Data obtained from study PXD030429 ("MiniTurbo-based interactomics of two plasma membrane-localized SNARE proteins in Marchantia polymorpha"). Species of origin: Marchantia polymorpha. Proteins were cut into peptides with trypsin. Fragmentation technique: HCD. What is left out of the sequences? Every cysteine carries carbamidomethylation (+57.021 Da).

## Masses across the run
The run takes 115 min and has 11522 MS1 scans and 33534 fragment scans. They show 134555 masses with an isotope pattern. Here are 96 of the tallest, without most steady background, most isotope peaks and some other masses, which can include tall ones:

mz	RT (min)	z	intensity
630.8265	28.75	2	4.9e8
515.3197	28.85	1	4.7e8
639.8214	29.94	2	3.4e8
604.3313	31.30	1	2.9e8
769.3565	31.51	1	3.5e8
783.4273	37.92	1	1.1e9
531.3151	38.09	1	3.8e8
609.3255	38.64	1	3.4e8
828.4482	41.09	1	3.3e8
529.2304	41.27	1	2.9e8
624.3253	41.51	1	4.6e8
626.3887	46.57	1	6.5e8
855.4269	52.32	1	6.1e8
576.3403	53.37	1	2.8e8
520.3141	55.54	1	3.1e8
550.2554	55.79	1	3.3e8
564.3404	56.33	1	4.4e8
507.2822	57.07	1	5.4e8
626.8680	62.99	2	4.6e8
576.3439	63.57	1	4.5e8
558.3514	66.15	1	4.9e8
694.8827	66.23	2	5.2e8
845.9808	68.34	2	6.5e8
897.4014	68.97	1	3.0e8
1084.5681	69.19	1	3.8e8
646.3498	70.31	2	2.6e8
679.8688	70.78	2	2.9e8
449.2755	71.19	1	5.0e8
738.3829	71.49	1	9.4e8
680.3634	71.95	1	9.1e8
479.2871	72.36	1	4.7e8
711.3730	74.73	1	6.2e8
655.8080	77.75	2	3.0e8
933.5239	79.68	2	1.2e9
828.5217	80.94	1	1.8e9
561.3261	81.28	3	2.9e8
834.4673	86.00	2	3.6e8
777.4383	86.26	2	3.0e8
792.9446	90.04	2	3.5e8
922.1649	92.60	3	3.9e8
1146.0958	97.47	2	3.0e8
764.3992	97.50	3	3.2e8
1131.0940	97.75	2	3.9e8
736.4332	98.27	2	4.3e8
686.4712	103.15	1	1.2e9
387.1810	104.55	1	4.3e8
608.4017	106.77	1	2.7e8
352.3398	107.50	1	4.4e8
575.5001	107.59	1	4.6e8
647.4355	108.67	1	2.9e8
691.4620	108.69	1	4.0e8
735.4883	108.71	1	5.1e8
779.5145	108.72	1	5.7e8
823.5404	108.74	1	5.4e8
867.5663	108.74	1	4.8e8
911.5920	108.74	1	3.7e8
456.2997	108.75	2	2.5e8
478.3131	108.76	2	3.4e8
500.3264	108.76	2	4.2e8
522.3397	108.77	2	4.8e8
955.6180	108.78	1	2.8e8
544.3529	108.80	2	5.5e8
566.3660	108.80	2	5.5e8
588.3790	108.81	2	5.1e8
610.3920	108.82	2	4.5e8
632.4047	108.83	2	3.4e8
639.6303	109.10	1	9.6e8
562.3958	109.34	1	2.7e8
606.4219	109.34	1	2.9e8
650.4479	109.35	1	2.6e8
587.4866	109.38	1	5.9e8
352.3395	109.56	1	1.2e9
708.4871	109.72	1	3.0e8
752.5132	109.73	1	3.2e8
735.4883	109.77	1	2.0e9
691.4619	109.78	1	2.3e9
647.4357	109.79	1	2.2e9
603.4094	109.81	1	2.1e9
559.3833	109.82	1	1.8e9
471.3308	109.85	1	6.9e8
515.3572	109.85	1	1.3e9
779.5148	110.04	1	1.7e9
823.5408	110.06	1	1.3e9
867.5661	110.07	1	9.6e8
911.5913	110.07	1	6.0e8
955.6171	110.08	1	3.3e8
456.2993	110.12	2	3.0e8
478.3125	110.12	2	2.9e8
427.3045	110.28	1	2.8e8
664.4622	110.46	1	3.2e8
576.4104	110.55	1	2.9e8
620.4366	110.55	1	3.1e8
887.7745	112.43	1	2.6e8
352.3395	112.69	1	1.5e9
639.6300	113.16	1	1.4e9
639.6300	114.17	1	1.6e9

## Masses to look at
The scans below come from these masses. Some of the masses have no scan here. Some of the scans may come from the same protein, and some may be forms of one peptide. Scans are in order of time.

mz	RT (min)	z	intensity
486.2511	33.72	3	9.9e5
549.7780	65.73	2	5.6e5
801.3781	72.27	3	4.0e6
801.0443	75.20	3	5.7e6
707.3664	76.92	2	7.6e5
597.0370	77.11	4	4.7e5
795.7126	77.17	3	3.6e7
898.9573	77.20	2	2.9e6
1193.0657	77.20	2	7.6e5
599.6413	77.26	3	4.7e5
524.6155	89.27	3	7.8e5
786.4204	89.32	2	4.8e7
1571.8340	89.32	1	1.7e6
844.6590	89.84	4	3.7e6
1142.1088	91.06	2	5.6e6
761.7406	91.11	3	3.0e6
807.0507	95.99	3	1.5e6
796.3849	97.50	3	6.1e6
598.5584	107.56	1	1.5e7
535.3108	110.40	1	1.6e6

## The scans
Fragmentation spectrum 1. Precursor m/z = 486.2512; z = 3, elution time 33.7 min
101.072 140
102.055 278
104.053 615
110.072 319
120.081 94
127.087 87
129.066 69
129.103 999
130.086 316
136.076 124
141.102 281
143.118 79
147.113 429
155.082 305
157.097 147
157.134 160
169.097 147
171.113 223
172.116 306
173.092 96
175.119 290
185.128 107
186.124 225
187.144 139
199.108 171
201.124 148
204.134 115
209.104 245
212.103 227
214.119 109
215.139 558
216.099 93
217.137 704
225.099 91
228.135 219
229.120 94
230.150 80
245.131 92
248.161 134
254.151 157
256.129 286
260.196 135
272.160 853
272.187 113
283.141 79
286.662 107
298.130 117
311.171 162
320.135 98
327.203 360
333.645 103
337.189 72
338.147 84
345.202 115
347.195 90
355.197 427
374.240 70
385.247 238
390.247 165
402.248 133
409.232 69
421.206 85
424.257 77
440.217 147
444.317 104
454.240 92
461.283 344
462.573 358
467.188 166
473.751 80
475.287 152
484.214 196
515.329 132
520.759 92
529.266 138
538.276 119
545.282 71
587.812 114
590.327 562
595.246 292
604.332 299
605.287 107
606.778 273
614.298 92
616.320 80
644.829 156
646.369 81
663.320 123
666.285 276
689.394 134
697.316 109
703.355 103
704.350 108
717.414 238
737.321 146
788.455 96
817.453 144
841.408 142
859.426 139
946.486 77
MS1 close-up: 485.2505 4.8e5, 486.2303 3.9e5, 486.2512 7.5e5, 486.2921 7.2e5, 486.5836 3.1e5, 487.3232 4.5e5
Annotated peaks: 175.119 (y1 +R), 390.247 (y3 +SK), 461.283 (y4 +A), 590.327 (y5 +E), 689.394 (y6 +V), 345.202 (y6^2), 817.453 (y8 +GA), 409.232 (y8^2), 473.751 (y9^2 +E), 538.276 (y10^2 +E), 587.812 (y11^2 +V), 644.829 (y12^2 +N), 462.573 (y13^3 +P), 169.097 (b2 +AP), 283.141 (b3 +N), 697.316 (b7), 286.662 (y5-H2O^2), 529.266 (y10-H2O^2), 141.102 (a2), 102.055 (immonium E)
Assignment: APNVEEGAVEASKR (confidence 99%)
Source protein: Uncharacterized protein (Mp_7g04100, A0AAF6BVZ3)

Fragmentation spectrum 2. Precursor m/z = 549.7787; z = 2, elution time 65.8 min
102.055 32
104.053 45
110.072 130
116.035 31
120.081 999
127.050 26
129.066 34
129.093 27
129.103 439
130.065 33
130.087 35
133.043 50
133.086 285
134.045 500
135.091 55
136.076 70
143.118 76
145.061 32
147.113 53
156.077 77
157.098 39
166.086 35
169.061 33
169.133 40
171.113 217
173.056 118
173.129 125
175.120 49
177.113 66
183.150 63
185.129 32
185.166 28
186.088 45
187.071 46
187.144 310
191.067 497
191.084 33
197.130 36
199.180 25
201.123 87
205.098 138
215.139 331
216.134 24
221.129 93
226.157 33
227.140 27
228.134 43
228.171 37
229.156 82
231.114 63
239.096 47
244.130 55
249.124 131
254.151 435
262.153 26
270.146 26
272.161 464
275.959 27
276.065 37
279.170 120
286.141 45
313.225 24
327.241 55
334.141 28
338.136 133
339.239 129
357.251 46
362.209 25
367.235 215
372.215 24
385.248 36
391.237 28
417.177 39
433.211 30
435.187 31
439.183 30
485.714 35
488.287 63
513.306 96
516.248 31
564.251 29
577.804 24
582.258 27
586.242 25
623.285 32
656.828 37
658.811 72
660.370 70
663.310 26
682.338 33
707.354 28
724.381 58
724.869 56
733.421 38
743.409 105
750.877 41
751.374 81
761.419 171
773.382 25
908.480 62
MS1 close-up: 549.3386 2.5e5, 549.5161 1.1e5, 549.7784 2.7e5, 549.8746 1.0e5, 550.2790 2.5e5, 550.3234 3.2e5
Annotated peaks: 134.045 (y1 +D), 191.067 (y2 +G), 338.136 (y3 +F), 439.183 (y4 +T), 586.242 (y5 +F), 228.171 (b2 +KV), 327.241 (b3 +V), 513.306 (b5 +GE), 660.370 (b6 +F), 761.419 (b7 +T), 908.480 (b8 +F), 116.035 (y1-H2O), 173.056 (y2-H2O), 367.235 (b4-NH3), 743.409 (b7-H2O), 372.215 (b7-H2O^2), 733.421 (a7), 286.141 (internal VGE), 334.141 (internal GEF), 433.211 (internal VGEF), 435.187 (internal GEFT), 102.055 (immonium E), 120.081 (immonium F)
Assignment: KVVGEFTFGD (confidence 99%)
Source protein: Uncharacterized protein (Mp_7g04100, A0AAF6BVZ3)

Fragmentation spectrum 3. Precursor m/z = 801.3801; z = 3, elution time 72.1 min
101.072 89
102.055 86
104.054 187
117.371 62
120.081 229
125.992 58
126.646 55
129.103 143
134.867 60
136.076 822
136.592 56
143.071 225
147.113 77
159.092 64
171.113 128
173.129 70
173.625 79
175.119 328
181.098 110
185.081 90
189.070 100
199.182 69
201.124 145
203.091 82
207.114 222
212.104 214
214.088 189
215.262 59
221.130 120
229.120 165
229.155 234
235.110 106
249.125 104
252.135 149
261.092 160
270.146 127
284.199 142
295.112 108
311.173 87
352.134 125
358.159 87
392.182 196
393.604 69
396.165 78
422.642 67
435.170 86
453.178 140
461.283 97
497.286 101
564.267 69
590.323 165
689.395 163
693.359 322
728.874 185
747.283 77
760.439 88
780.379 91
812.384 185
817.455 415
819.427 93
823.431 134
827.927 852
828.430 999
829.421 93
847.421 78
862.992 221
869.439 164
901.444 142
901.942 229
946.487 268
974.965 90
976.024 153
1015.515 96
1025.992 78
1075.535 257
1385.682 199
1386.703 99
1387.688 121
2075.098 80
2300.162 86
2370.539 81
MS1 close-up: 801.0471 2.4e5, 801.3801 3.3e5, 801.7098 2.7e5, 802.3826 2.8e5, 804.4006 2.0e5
Annotated peaks: 175.119 (y1 +R), 461.283 (y4 +ASK), 590.323 (y5 +E), 689.395 (y6 +V), 760.439 (y7 +A), 817.455 (y8 +G), 946.487 (y9 +E), 1075.535 (y10 +E), 1385.682 (y13 +PNV), 693.359 (y13^2), 728.874 (y14^2 +A), 827.927 (y16^2 +PT), 901.444 (y17^2 +M[Oxidation]), 974.965 (y18^2 +F), 189.070 (b2 +MG), 352.134 (b3 +Y), 453.178 (b4 +T), 747.283 (b6 +FM[Oxidation]), 869.439 (y17-CH4SO^2), 435.170 (b4-H2O), 171.113 (internal AV), 201.124 (internal VE-CO), 212.104 (internal PN), 221.130 (internal TF-CO), 229.120 (internal VE), 249.125 (internal TF), 252.135 (internal PTA-H2O), 270.146 (internal PTA), 295.112 (internal FM[Oxidation]), 311.173 (internal PNV), 358.159 (internal VEE), 102.055 (immonium E), 104.054 (immonium M), 120.081 (immonium F), 136.076 (immonium Y), 828.430 (y16^2 13C), 901.942 (y17^2 13C)
Assignment: MGYTFM[Oxidation]PTAPNVEEGAVEASKR picked at isotope +1 (confidence 99%)
Source protein: Uncharacterized protein (Mp_7g04100, A0AAF6BVZ3)

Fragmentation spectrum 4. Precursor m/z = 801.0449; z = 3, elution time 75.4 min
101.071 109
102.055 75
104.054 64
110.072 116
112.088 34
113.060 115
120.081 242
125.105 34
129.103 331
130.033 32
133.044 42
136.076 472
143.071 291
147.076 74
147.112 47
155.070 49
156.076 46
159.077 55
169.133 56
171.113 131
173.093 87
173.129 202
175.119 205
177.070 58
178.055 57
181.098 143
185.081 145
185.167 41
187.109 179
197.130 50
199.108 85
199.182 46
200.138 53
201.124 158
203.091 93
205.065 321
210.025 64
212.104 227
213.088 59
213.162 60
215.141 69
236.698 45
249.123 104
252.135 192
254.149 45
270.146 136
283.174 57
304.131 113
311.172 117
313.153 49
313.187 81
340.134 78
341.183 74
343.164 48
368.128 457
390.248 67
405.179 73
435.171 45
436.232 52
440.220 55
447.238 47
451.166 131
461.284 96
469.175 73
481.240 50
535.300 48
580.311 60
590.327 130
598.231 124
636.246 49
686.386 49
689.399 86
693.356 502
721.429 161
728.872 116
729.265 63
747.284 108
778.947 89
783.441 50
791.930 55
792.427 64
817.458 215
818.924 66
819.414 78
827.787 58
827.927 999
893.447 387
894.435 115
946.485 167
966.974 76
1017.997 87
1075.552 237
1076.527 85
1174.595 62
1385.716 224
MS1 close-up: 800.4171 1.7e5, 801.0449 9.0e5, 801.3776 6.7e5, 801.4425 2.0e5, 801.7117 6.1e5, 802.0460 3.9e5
Relative to scan 1, this peptide measures about 944.38 Da heavier. The peaks in common include scan 1's y1, y3, y4, y5, y6 and y8.
Annotated peaks: 175.119 (y1 +R), 390.248 (y3 +SK), 461.284 (y4 +A), 590.327 (y5 +E), 689.399 (y6 +V), 817.458 (y8 +GA), 946.485 (y9 +E), 1075.552 (y10 +E), 1174.595 (y11 +V), 1385.716 (y13 +PN), 693.356 (y13^2), 728.872 (y14^2 +A), 827.927 (y16^2 +PT), 893.447 (y17^2 +M), 966.974 (y18^2 +F), 205.065 (b2 +M[Oxidation]G), 368.128 (b3 +Y), 469.175 (b4 +T), 747.284 (b6 +FM), 818.924 (y16-H2O^2), 819.414 (y16-NH3^2), 304.131 (b3-CH4SO), 405.179 (b4-CH4SO), 451.166 (b4-H2O), 598.231 (b5-H2O), 729.265 (b6-H2O), 177.070 (a2), 340.134 (a3), 159.077 (internal AS), 171.113 (internal AV), 173.093 (internal TA), 181.098 (internal PT-H2O), 199.108 (internal PT), 212.104 (internal PN), 249.123 (internal TF), 252.135 (internal PTA-H2O), 270.146 (internal PTA), 311.172 (internal PNV), 343.164 (internal NVE), 481.240 (internal PTAPN), 580.311 (internal PTAPNV), 102.055 (immonium E), 104.054 (immonium M), 112.088 (immonium R-NH3), 120.081 (immonium F), 136.076 (immonium Y)
Assignment: M[Oxidation]GYTFMPTAPNVEEGAVEASKR (confidence 99%)
Source protein: Uncharacterized protein (Mp_7g04100, A0AAF6BVZ3)

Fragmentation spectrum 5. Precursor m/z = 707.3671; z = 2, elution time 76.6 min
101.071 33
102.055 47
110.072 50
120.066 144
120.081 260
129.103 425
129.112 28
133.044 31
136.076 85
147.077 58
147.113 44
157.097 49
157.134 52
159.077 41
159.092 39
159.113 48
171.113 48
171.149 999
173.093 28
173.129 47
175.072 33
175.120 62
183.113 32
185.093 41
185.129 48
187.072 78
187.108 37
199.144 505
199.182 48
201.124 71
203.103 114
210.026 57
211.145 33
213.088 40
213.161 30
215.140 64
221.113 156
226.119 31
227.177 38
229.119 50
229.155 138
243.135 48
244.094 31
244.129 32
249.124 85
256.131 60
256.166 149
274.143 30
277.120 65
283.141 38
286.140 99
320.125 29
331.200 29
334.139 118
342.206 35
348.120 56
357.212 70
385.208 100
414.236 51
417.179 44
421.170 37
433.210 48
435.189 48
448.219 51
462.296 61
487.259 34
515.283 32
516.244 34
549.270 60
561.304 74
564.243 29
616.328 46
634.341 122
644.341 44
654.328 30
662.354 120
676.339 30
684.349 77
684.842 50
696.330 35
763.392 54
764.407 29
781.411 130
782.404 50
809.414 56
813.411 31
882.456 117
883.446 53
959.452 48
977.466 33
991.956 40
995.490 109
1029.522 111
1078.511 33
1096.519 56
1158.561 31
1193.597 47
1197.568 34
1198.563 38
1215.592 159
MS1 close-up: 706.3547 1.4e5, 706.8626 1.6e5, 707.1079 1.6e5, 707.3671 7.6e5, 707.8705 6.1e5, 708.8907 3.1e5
Annotated peaks: 120.066 (y1 +T), 221.113 (y2 +T), 462.296 (y4 +KL), 634.341 (y6 +GD), 781.411 (y7 +F), 882.456 (y8 +T), 1029.522 (y9 +F), 1158.561 (y10 +E), 1215.592 (y11 +G), 199.144 (b2 +VV), 256.166 (b3 +G), 385.208 (b4 +E), 102.055 (y1-H2O), 203.103 (y2-H2O), 616.328 (y6-H2O), 763.392 (y7-H2O), 1197.568 (y11-H2O), 1198.563 (y11-NH3), 171.149 (a2), 357.212 (a4), 129.103 (internal VG-CO), 157.097 (internal VG), 159.077 (internal GE-CO), 187.072 (internal GE), 215.140 (internal LT), 244.129 (internal DK), 249.124 (internal FT), 277.120 (internal EF), 286.140 (internal VGE), 320.125 (internal FGD), 334.139 (internal GEF), 414.236 (internal GDKL), 421.170 (internal TFGD), 433.210 (internal VGEF), 435.189 (internal GEFT), 448.219 (internal FGDK), 120.081 (immonium F)
Assignment: VVGEFTFGDKLTT (confidence 99%)
Source protein: Uncharacterized protein (Mp_7g04100, A0AAF6BVZ3)

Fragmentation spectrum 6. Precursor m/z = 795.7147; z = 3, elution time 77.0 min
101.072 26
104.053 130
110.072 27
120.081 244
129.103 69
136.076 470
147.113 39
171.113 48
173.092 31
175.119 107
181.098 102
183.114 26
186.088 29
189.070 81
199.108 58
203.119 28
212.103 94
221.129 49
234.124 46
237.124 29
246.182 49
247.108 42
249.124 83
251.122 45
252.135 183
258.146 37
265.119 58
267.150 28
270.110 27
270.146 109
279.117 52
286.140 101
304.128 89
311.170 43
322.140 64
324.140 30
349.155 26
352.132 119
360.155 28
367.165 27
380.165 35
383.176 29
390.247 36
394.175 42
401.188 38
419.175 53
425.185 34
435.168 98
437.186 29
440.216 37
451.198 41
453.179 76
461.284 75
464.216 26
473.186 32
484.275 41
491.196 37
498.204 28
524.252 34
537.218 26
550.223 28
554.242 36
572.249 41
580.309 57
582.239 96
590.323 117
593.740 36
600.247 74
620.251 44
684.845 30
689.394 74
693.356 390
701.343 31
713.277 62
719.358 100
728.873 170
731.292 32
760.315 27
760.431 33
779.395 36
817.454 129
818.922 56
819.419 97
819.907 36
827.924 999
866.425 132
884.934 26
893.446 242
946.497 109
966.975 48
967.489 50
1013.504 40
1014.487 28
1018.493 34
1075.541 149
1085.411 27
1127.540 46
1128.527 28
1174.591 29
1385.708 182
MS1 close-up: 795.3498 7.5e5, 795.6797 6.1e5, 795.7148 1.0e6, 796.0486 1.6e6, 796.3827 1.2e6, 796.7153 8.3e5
Relative to scan 4, this peptide measures about 15.99 Da lighter. Shared peaks include scan 4's y9, y10, y13, y13^2, y14^2, y16^2, y17^2 and y18^2. Moved by the same mass: scan 4's b2 to 189.070, b3 to 352.132, b4 to 453.179, b6 to 731.292.
Annotated peaks: 175.119 (y1 +R), 390.247 (y3 +SK), 461.284 (y4 +A), 590.323 (y5 +E), 689.394 (y6 +V), 760.431 (y7 +A), 817.454 (y8 +G), 946.497 (y9 +E), 1075.541 (y10 +E), 1385.708 (y13 +PNV), 693.356 (y13^2), 728.873 (y14^2 +A), 779.395 (y15^2 +T), 827.924 (y16^2 +P), 893.446 (y17^2 +M), 966.975 (y18^2 +F), 1127.540 (y21^2 +GYT), 189.070 (b2 +MG), 352.132 (b3 +Y), 453.179 (b4 +T), 600.247 (b5 +F), 731.292 (b6 +M), 684.845 (y13-NH3^2), 818.922 (y16-H2O^2), 819.419 (y16-NH3^2), 884.934 (y17-NH3^2), 435.168 (b4-H2O), 582.239 (b5-H2O), 713.277 (b6-H2O), 324.140 (a3), 425.185 (a4), 171.113 (internal AV), 173.092 (internal TA), 181.098 (internal PT-H2O), 199.108 (internal PT), 212.103 (internal PN), 221.129 (internal TF-CO), 237.124 (internal YT-CO), 247.108 (internal YT-H2O), 249.124 (internal TF), 251.122 (internal FM-CO), 252.135 (internal PTA-H2O), 265.119 (internal YT), 270.146 (internal PTA), 279.117 (internal FM), 304.128 (internal GYT-H2O), 311.170 (internal PNV), 322.140 (internal GYT), 380.165 (internal TFM), 401.188 (internal MPTA), 440.216 (internal PNVE), 580.309 (internal PTAPNV), 104.053 (immonium M), 120.081 (immonium F), 136.076 (immonium Y)
Assignment: MGYTFMPTAPNVEEGAVEASKR (confidence 99%)
Source protein: Uncharacterized protein (Mp_7g04100, A0AAF6BVZ3)

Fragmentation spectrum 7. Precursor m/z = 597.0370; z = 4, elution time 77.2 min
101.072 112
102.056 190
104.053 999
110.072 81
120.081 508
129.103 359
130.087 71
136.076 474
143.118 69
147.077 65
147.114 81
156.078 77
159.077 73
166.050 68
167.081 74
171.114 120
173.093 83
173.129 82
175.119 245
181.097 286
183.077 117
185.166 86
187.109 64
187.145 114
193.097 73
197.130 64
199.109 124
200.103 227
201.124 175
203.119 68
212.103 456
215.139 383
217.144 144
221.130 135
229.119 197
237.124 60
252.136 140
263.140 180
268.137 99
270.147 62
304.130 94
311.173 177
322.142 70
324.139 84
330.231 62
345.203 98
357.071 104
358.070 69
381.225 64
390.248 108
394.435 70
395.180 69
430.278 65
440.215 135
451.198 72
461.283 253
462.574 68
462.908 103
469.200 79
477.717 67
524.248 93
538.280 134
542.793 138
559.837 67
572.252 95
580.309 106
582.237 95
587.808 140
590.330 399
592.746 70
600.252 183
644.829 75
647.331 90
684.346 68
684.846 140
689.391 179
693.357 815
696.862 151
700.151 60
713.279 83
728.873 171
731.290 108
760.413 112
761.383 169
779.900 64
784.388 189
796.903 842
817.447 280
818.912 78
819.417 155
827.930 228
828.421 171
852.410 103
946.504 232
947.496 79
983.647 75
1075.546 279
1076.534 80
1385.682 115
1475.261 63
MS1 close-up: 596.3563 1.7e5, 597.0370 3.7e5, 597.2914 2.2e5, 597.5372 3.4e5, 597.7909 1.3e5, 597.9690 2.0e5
The same neutral mass as scan 6, in a different charge state and at about the same time. Recurring here: scan 6's y6, y8, y9, y10, y13, y13^2, y14^2 and y16^2.
Annotated peaks: 175.119 (y1 +R), 390.248 (y3 +SK), 461.283 (y4 +A), 590.330 (y5 +E), 689.391 (y6 +V), 345.203 (y6^2), 817.447 (y8 +GA), 946.504 (y9 +E), 1075.546 (y10 +E), 538.280 (y10^2), 587.808 (y11^2 +V), 644.829 (y12^2 +N), 1385.682 (y13 +P), 693.357 (y13^2), 462.574 (y13^3), 728.873 (y14^2 +A), 827.930 (y16^2 +PT), 600.252 (b5), 731.290 (b6 +M), 684.346 (y13-H2O^2), 684.846 (y13-NH3^2), 818.912 (y16-H2O^2), 819.417 (y16-NH3^2), 582.237 (b5-H2O), 713.279 (b6-H2O), 324.139 (a3), 572.252 (a5), 143.118 (internal AV-CO), 159.077 (internal AS), 171.114 (internal AV), 173.093 (internal TA), 181.097 (internal PT-H2O), 199.109 (internal PT), 201.124 (internal VE-CO), 212.103 (internal PN), 229.119 (internal VE), 252.136 (internal PTA-H2O), 270.147 (internal PTA), 304.130 (internal GYT-H2O), 311.173 (internal PNV), 322.142 (internal GYT), 440.215 (internal PNVE), 580.309 (internal PTAPNV), 102.056 (immonium E), 104.053 (immonium M), 120.081 (immonium F), 136.076 (immonium Y), 462.908 (y13^3 13C)
Assignment: MGYTFMPTAPNVEEGAVEASKR (confidence 99%)
Source protein: Uncharacterized protein (Mp_7g04100, A0AAF6BVZ3)

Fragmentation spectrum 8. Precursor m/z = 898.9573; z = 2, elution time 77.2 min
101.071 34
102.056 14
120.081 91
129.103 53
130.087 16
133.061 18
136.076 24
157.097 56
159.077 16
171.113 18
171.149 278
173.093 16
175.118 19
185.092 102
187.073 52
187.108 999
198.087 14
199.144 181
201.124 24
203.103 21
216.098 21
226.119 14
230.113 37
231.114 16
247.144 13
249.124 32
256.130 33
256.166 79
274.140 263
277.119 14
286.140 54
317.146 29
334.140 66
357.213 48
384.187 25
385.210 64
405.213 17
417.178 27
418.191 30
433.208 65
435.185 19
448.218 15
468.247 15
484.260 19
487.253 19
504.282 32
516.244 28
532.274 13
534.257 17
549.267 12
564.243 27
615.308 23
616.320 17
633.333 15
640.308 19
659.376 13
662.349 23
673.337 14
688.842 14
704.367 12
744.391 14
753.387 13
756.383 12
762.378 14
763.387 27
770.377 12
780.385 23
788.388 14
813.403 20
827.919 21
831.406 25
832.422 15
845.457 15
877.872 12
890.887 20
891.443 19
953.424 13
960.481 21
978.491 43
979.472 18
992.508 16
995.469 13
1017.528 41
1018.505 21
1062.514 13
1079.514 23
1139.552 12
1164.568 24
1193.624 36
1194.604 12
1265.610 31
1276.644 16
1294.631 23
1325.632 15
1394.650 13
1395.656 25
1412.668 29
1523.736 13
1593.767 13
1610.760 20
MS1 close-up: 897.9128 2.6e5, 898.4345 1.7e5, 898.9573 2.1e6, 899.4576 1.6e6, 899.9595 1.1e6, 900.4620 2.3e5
Against scan 5, this peptide measures about 383.18 Da heavier. The peaks in common include that scan's b2, b3 and b4. Moved by the same mass: that scan's y4 to 845.457 (y8 here), y6 to 1017.528 (y10 here), y7 to 1164.568 (y11 here).
Annotated peaks: 187.108 (y2 +PA), 274.140 (y3 +S), 845.457 (y8), 960.481 (y9 +D), 1017.528 (y10 +G), 1164.568 (y11 +F), 199.144 (b2 +VV), 256.166 (b3 +G), 385.210 (b4 +E), 532.274 (b5 +F), 633.333 (b6 +T), 780.385 (b7 +F), 1193.624 (b11), 762.378 (b14^2 +TTQ), 256.130 (y3-H2O), 384.187 (y4-H2O), 1395.656 (y13-NH3), 1523.736 (y14-H2O), 615.308 (b6-H2O), 1062.514 (b10-H2O), 1276.644 (b12-H2O), 753.387 (b14-H2O^2), 1593.767 (b15-NH3), 171.149 (a2), 357.213 (a4), 504.282 (a5), 129.103 (internal VG-CO), 157.097 (internal VG), 159.077 (internal GE-CO), 185.092 (internal SP), 187.073 (internal GE), 198.087 (internal QS-H2O), 203.103 (internal TT), 216.098 (internal QS), 230.113 (internal TQ), 231.114 (internal FT-H2O), 249.124 (internal FT), 277.119 (internal EF), 286.140 (internal VGE), 317.146 (internal TQS), 334.140 (internal GEF), 418.191 (internal TTQS), 433.208 (internal VGEF), 435.185 (internal GEFT), 448.218 (internal FGDK), 101.071 (immonium Q), 102.056 (immonium E), 120.081 (immonium F)
Assignment: VVGEFTFGDKLTTQSPA (confidence 99%)
Source protein: Uncharacterized protein (Mp_7g04100, A0AAF6BVZ3)

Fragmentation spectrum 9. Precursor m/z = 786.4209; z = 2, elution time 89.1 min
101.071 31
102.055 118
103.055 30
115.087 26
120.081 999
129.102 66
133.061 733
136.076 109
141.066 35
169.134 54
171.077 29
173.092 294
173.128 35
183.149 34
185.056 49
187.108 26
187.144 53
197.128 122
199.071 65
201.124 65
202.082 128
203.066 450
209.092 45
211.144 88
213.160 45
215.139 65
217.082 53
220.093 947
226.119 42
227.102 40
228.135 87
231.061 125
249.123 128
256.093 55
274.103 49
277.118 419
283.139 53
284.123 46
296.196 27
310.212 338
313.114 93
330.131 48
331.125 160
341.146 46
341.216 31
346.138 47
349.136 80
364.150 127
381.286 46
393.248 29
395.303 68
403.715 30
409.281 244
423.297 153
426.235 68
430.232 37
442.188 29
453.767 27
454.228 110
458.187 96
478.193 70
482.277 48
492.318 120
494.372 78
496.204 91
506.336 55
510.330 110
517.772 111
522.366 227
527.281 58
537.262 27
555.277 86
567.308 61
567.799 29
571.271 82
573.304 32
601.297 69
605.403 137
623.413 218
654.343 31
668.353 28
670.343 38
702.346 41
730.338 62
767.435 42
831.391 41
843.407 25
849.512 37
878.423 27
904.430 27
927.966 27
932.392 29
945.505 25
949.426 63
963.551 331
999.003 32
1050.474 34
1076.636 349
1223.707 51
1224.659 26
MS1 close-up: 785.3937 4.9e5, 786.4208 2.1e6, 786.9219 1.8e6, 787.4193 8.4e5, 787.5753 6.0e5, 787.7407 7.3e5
Annotated peaks: 133.061 (y1 +N), 220.093 (y2 +S), 349.136 (y3 +E), 496.204 (y4 +F), 949.426 (y9), 1050.474 (y10 +T), 211.144 (b2 +IP), 310.212 (b3 +V), 423.297 (b4 +L), 522.366 (b5 +V), 623.413 (b6 +T), 849.512 (b8 +PE), 963.551 (b10 +GG), 1076.636 (b11 +I), 1223.707 (b12 +F), 202.082 (y2-H2O), 203.066 (y2-NH3), 331.125 (y3-H2O), 478.193 (y4-H2O), 932.392 (y9-NH3), 605.403 (b6-H2O), 183.149 (a2), 395.303 (a4), 494.372 (a5), 169.134 (internal PV-CO), 173.128 (internal VT-CO), 197.128 (internal PV), 199.071 (internal ES-H2O), 201.124 (internal VT), 209.092 (internal PE-H2O), 213.160 (internal VL), 217.082 (internal ES), 227.102 (internal PE), 228.135 (internal GGI), 249.123 (internal FE-CO), 277.118 (internal FE), 284.123 (internal PEG), 341.146 (internal PEGG), 346.138 (internal FES-H2O), 364.150 (internal FES), 409.281 (internal PVLV), 454.228 (internal PEGGI), 510.330 (internal PVLVT), 601.297 (internal PEGGIF), 102.055 (immonium E), 120.081 (immonium F)
Assignment: IPVLVTPEGGIFESN (confidence 99%)
Source protein: Uncharacterized protein (Mp_7g04100, A0AAF6BVZ3)

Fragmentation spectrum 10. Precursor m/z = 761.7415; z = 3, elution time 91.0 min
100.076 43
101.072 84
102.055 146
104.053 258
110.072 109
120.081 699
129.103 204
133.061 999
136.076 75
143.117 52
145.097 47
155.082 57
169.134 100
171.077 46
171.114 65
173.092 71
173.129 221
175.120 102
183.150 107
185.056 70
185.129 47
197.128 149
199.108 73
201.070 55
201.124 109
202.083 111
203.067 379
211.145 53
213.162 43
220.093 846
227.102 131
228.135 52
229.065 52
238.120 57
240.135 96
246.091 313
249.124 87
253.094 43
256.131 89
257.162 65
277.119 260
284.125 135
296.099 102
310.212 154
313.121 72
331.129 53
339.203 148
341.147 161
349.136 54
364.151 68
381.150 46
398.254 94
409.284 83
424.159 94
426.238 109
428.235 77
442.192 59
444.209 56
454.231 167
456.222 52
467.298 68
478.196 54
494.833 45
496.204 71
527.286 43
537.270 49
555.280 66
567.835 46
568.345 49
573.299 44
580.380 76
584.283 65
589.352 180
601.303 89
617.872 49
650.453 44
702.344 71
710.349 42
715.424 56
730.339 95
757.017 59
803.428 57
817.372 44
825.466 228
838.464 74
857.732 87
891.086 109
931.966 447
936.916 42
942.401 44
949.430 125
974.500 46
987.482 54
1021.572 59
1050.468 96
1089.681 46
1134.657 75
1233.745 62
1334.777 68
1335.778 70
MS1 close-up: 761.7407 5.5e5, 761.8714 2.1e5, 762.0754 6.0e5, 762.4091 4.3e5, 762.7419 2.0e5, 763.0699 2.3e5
Against scan 9, this peptide measures about 711.38 Da heavier. Shared peaks include that scan's y1, y2, y3, y4, y9 and y10. Moved by the same mass: that scan's b3 to 1021.572 (b9 here), b4 to 1134.657 (b10 here), b5 to 1233.745 (b11 here), b6 to 1334.777 (b12 here).
Annotated peaks: 133.061 (y1 +N), 220.093 (y2 +S), 349.136 (y3 +E), 496.204 (y4 +F), 949.430 (y9), 1050.468 (y10 +T), 246.091 (b2 +MN), 456.222 (b4 +PI), 584.283 (b5 +Q), 825.466 (b7 +KI), 1021.572 (b9 +PV), 1134.657 (b10 +L), 567.835 (b10^2), 1233.745 (b11 +V), 1334.777 (b12 +T), 202.083 (y2-H2O), 203.067 (y2-NH3), 331.129 (y3-H2O), 478.196 (y4-H2O), 229.065 (b2-NH3), 428.235 (a4), 143.117 (internal GI-CO), 169.134 (internal PV-CO), 171.114 (internal GI), 173.129 (internal VT-CO), 183.150 (internal PI-CO), 197.128 (internal PV), 199.108 (internal TP), 201.124 (internal VT), 211.145 (internal PI), 213.162 (internal VL), 227.102 (internal PE), 228.135 (internal GGI), 249.124 (internal FE-CO), 257.162 (internal QK), 277.119 (internal FE), 284.125 (internal PEG), 310.212 (internal IPV), 339.203 (internal PIQ), 341.147 (internal PEGG), 364.151 (internal FES), 409.284 (internal PVLV), 454.231 (internal PEGGI), 467.298 (internal PIQK), 580.380 (internal PIQKI), 601.303 (internal PEGGIF), 101.072 (immonium Q), 102.055 (immonium E), 104.053 (immonium M), 120.081 (immonium F), 1335.778 (b12 13C)
Assignment: MNPIQKIPVLVTPEGGIFESN (confidence 99%)
Source protein: Uncharacterized protein (Mp_7g04100, A0AAF6BVZ3)

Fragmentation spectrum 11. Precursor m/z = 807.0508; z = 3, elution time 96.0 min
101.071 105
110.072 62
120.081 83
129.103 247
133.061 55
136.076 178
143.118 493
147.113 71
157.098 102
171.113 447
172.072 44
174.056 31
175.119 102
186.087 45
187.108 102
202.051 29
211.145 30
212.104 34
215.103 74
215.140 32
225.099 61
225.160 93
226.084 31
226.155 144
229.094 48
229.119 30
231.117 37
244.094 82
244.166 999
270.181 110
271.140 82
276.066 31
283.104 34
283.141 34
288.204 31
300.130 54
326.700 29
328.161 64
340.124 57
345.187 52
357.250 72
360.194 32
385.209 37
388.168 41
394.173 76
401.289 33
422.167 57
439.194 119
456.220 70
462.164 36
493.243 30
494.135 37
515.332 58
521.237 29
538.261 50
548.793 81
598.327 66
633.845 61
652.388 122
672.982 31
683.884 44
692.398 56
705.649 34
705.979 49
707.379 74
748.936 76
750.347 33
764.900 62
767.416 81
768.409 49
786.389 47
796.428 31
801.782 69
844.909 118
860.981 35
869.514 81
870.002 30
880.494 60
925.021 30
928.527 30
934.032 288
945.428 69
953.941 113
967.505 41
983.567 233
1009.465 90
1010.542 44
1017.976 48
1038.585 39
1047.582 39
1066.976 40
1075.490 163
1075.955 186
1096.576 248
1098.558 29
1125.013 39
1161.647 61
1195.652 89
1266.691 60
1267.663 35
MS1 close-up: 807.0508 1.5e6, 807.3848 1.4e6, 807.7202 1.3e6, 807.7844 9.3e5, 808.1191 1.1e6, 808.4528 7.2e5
Annotated peaks: 175.119 (y1 +R), 288.204 (y2 +L), 401.289 (y3 +L), 515.332 (y4 +N), 652.388 (y5 +H), 326.700 (y5^2), 767.416 (y6 +D), 880.494 (y7 +L), 1096.576 (y9 +SE), 548.793 (y9^2), 1195.652 (y10 +V), 598.327 (y10^2), 1266.691 (y11 +A), 633.845 (y11^2), 707.379 (y12^2 +F), 764.900 (y13^2 +D), 844.909 (y14^2 +C), 953.941 (y15^2 +W[Dioxidation]), 1017.976 (y16^2 +Q), 1075.490 (y17^2 +D), 1125.013 (y18^2 +V), 750.347 (y18^3), 171.113 (b2 +GL), 270.181 (b3 +V), 385.209 (b4 +D), 945.428 (y15-NH3^2), 1009.465 (y16-NH3^2), 1066.976 (y17-NH3^2), 143.118 (a2), 462.164 (internal DQW[Dioxidation]), 494.135 (internal W[Dioxidation]CD), 101.071 (immonium Q), 110.072 (immonium H), 120.081 (immonium F)
Assignment: GLVDQW[Dioxidation]CDFAVSELDHNLLR (confidence 90%)
Source protein: Uncharacterized protein (Mp_7g04100, A0AAF6BVZ3)

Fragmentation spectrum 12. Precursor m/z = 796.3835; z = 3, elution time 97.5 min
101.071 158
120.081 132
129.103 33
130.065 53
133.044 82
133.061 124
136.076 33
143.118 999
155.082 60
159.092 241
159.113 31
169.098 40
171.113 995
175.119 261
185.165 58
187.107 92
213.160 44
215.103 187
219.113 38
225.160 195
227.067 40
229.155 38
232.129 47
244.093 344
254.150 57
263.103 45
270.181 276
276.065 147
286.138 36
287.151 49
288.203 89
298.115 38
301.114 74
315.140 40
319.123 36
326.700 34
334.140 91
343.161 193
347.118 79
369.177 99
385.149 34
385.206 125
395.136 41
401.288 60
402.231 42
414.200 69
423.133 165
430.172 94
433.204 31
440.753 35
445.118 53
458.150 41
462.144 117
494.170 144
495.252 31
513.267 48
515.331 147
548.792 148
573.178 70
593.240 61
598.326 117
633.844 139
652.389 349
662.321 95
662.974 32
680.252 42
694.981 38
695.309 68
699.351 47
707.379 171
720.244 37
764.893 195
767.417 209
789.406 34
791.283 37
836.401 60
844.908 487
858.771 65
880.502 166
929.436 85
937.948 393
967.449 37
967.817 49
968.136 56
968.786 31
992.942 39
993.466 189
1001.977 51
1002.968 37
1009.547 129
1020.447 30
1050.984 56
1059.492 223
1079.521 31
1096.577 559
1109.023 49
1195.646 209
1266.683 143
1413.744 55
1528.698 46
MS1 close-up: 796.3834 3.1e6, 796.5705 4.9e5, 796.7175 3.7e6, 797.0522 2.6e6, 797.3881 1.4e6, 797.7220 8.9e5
Compared with scan 11, the neutral mass is about 32.00 Da lighter. Recurring here: scan 11's y9^2, y10, y10^2, y11, y11^2, y12^2, y13^2 and y14^2. Shifted by that mass, divided by the ion's charge: that scan's y15^2 to 937.948, y16^2 to 1001.977, y17^2 to 1059.492, y18^2 to 1109.023.
Annotated peaks: 175.119 (y1 +R), 288.203 (y2 +L), 401.288 (y3 +L), 515.331 (y4 +N), 652.389 (y5 +H), 326.700 (y5^2), 767.417 (y6 +D), 880.502 (y7 +L), 440.753 (y7^2), 1009.547 (y8 +E), 1096.577 (y9 +S), 548.792 (y9^2), 1195.646 (y10 +V), 598.326 (y10^2), 1266.683 (y11 +A), 633.844 (y11^2), 1413.744 (y12 +F), 707.379 (y12^2), 764.893 (y13^2 +D), 844.908 (y14^2 +C), 937.948 (y15^2 +W), 1001.977 (y16^2 +Q), 1059.492 (y17^2 +D), 1109.023 (y18^2 +V), 171.113 (b2 +GL), 270.181 (b3 +V), 385.206 (b4 +D), 513.267 (b5 +Q), 699.351 (b6 +W), 836.401 (y14-NH3^2), 929.436 (y15-NH3^2), 993.466 (y16-NH3^2), 1050.984 (y17-NH3^2), 495.252 (b5-H2O), 143.118 (a2), 159.113 (internal VS-CO), 169.098 (internal VS-H2O), 185.165 (internal LV-CO), 187.107 (internal VS), 213.160 (internal LV), 215.103 (internal VD), 219.113 (internal FA), 244.093 (internal DQ), 263.103 (internal DF), 276.065 (internal CD), 319.123 (internal WC-CO), 334.140 (internal DFA), 343.161 (internal VDQ), 347.118 (internal WC), 423.133 (internal CDF), 430.172 (internal DQW), 462.144 (internal WCD), 494.170 (internal CDFA), 101.071 (immonium Q), 120.081 (immonium F), 133.044 (immonium C(cam)), 159.092 (immonium W)
Assignment: GLVDQWCDFAVSELDHNLLR (confidence 99%)
Source protein: Uncharacterized protein (Mp_7g04100, A0AAF6BVZ3)

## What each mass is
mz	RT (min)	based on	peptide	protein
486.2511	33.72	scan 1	APNVEEGAVEASKR	Uncharacterized protein (A0AAF6BVZ3)
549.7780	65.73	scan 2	KVVGEFTFGD	Uncharacterized protein (A0AAF6BVZ3)
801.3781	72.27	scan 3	MGYTFM[Oxidation]PTAPNVEEGAVEASKR picked at isotope +1	Uncharacterized protein (A0AAF6BVZ3)
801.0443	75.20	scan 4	M[Oxidation]GYTFMPTAPNVEEGAVEASKR	Uncharacterized protein (A0AAF6BVZ3)
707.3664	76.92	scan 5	VVGEFTFGDKLTT	Uncharacterized protein (A0AAF6BVZ3)
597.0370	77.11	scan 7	MGYTFMPTAPNVEEGAVEASKR	Uncharacterized protein (A0AAF6BVZ3)
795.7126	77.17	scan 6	MGYTFMPTAPNVEEGAVEASKR	Uncharacterized protein (A0AAF6BVZ3)
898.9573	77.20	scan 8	VVGEFTFGDKLTTQSPA	Uncharacterized protein (A0AAF6BVZ3)
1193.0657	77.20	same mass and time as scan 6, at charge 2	MGYTFMPTAPNVEEGAVEASKR	Uncharacterized protein (A0AAF6BVZ3)
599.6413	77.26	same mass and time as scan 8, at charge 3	VVGEFTFGDKLTTQSPA	Uncharacterized protein (A0AAF6BVZ3)
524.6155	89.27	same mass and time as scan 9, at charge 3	IPVLVTPEGGIFESN	Uncharacterized protein (A0AAF6BVZ3)
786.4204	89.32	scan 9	IPVLVTPEGGIFESN	Uncharacterized protein (A0AAF6BVZ3)
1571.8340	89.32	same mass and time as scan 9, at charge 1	IPVLVTPEGGIFESN	Uncharacterized protein (A0AAF6BVZ3)
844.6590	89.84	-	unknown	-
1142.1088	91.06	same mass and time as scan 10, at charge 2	MNPIQKIPVLVTPEGGIFESN	Uncharacterized protein (A0AAF6BVZ3)
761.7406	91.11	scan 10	MNPIQKIPVLVTPEGGIFESN	Uncharacterized protein (A0AAF6BVZ3)
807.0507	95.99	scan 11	GLVDQW[Dioxidation]CDFAVSELDHNLLR	Uncharacterized protein (A0AAF6BVZ3)
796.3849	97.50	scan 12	GLVDQWCDFAVSELDHNLLR	Uncharacterized protein (A0AAF6BVZ3)
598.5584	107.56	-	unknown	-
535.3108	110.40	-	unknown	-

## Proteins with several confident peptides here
- Scans 1, 2, 3, 4, 5, 6, 7, 8, 9, 10, 11 and 12: 8 peptides of Uncharacterized protein (Mp_7g04100, A0AAF6BVZ3). These scans cover residues 47-67, 89-108, 114-135 and 200-217 of its 423 residues.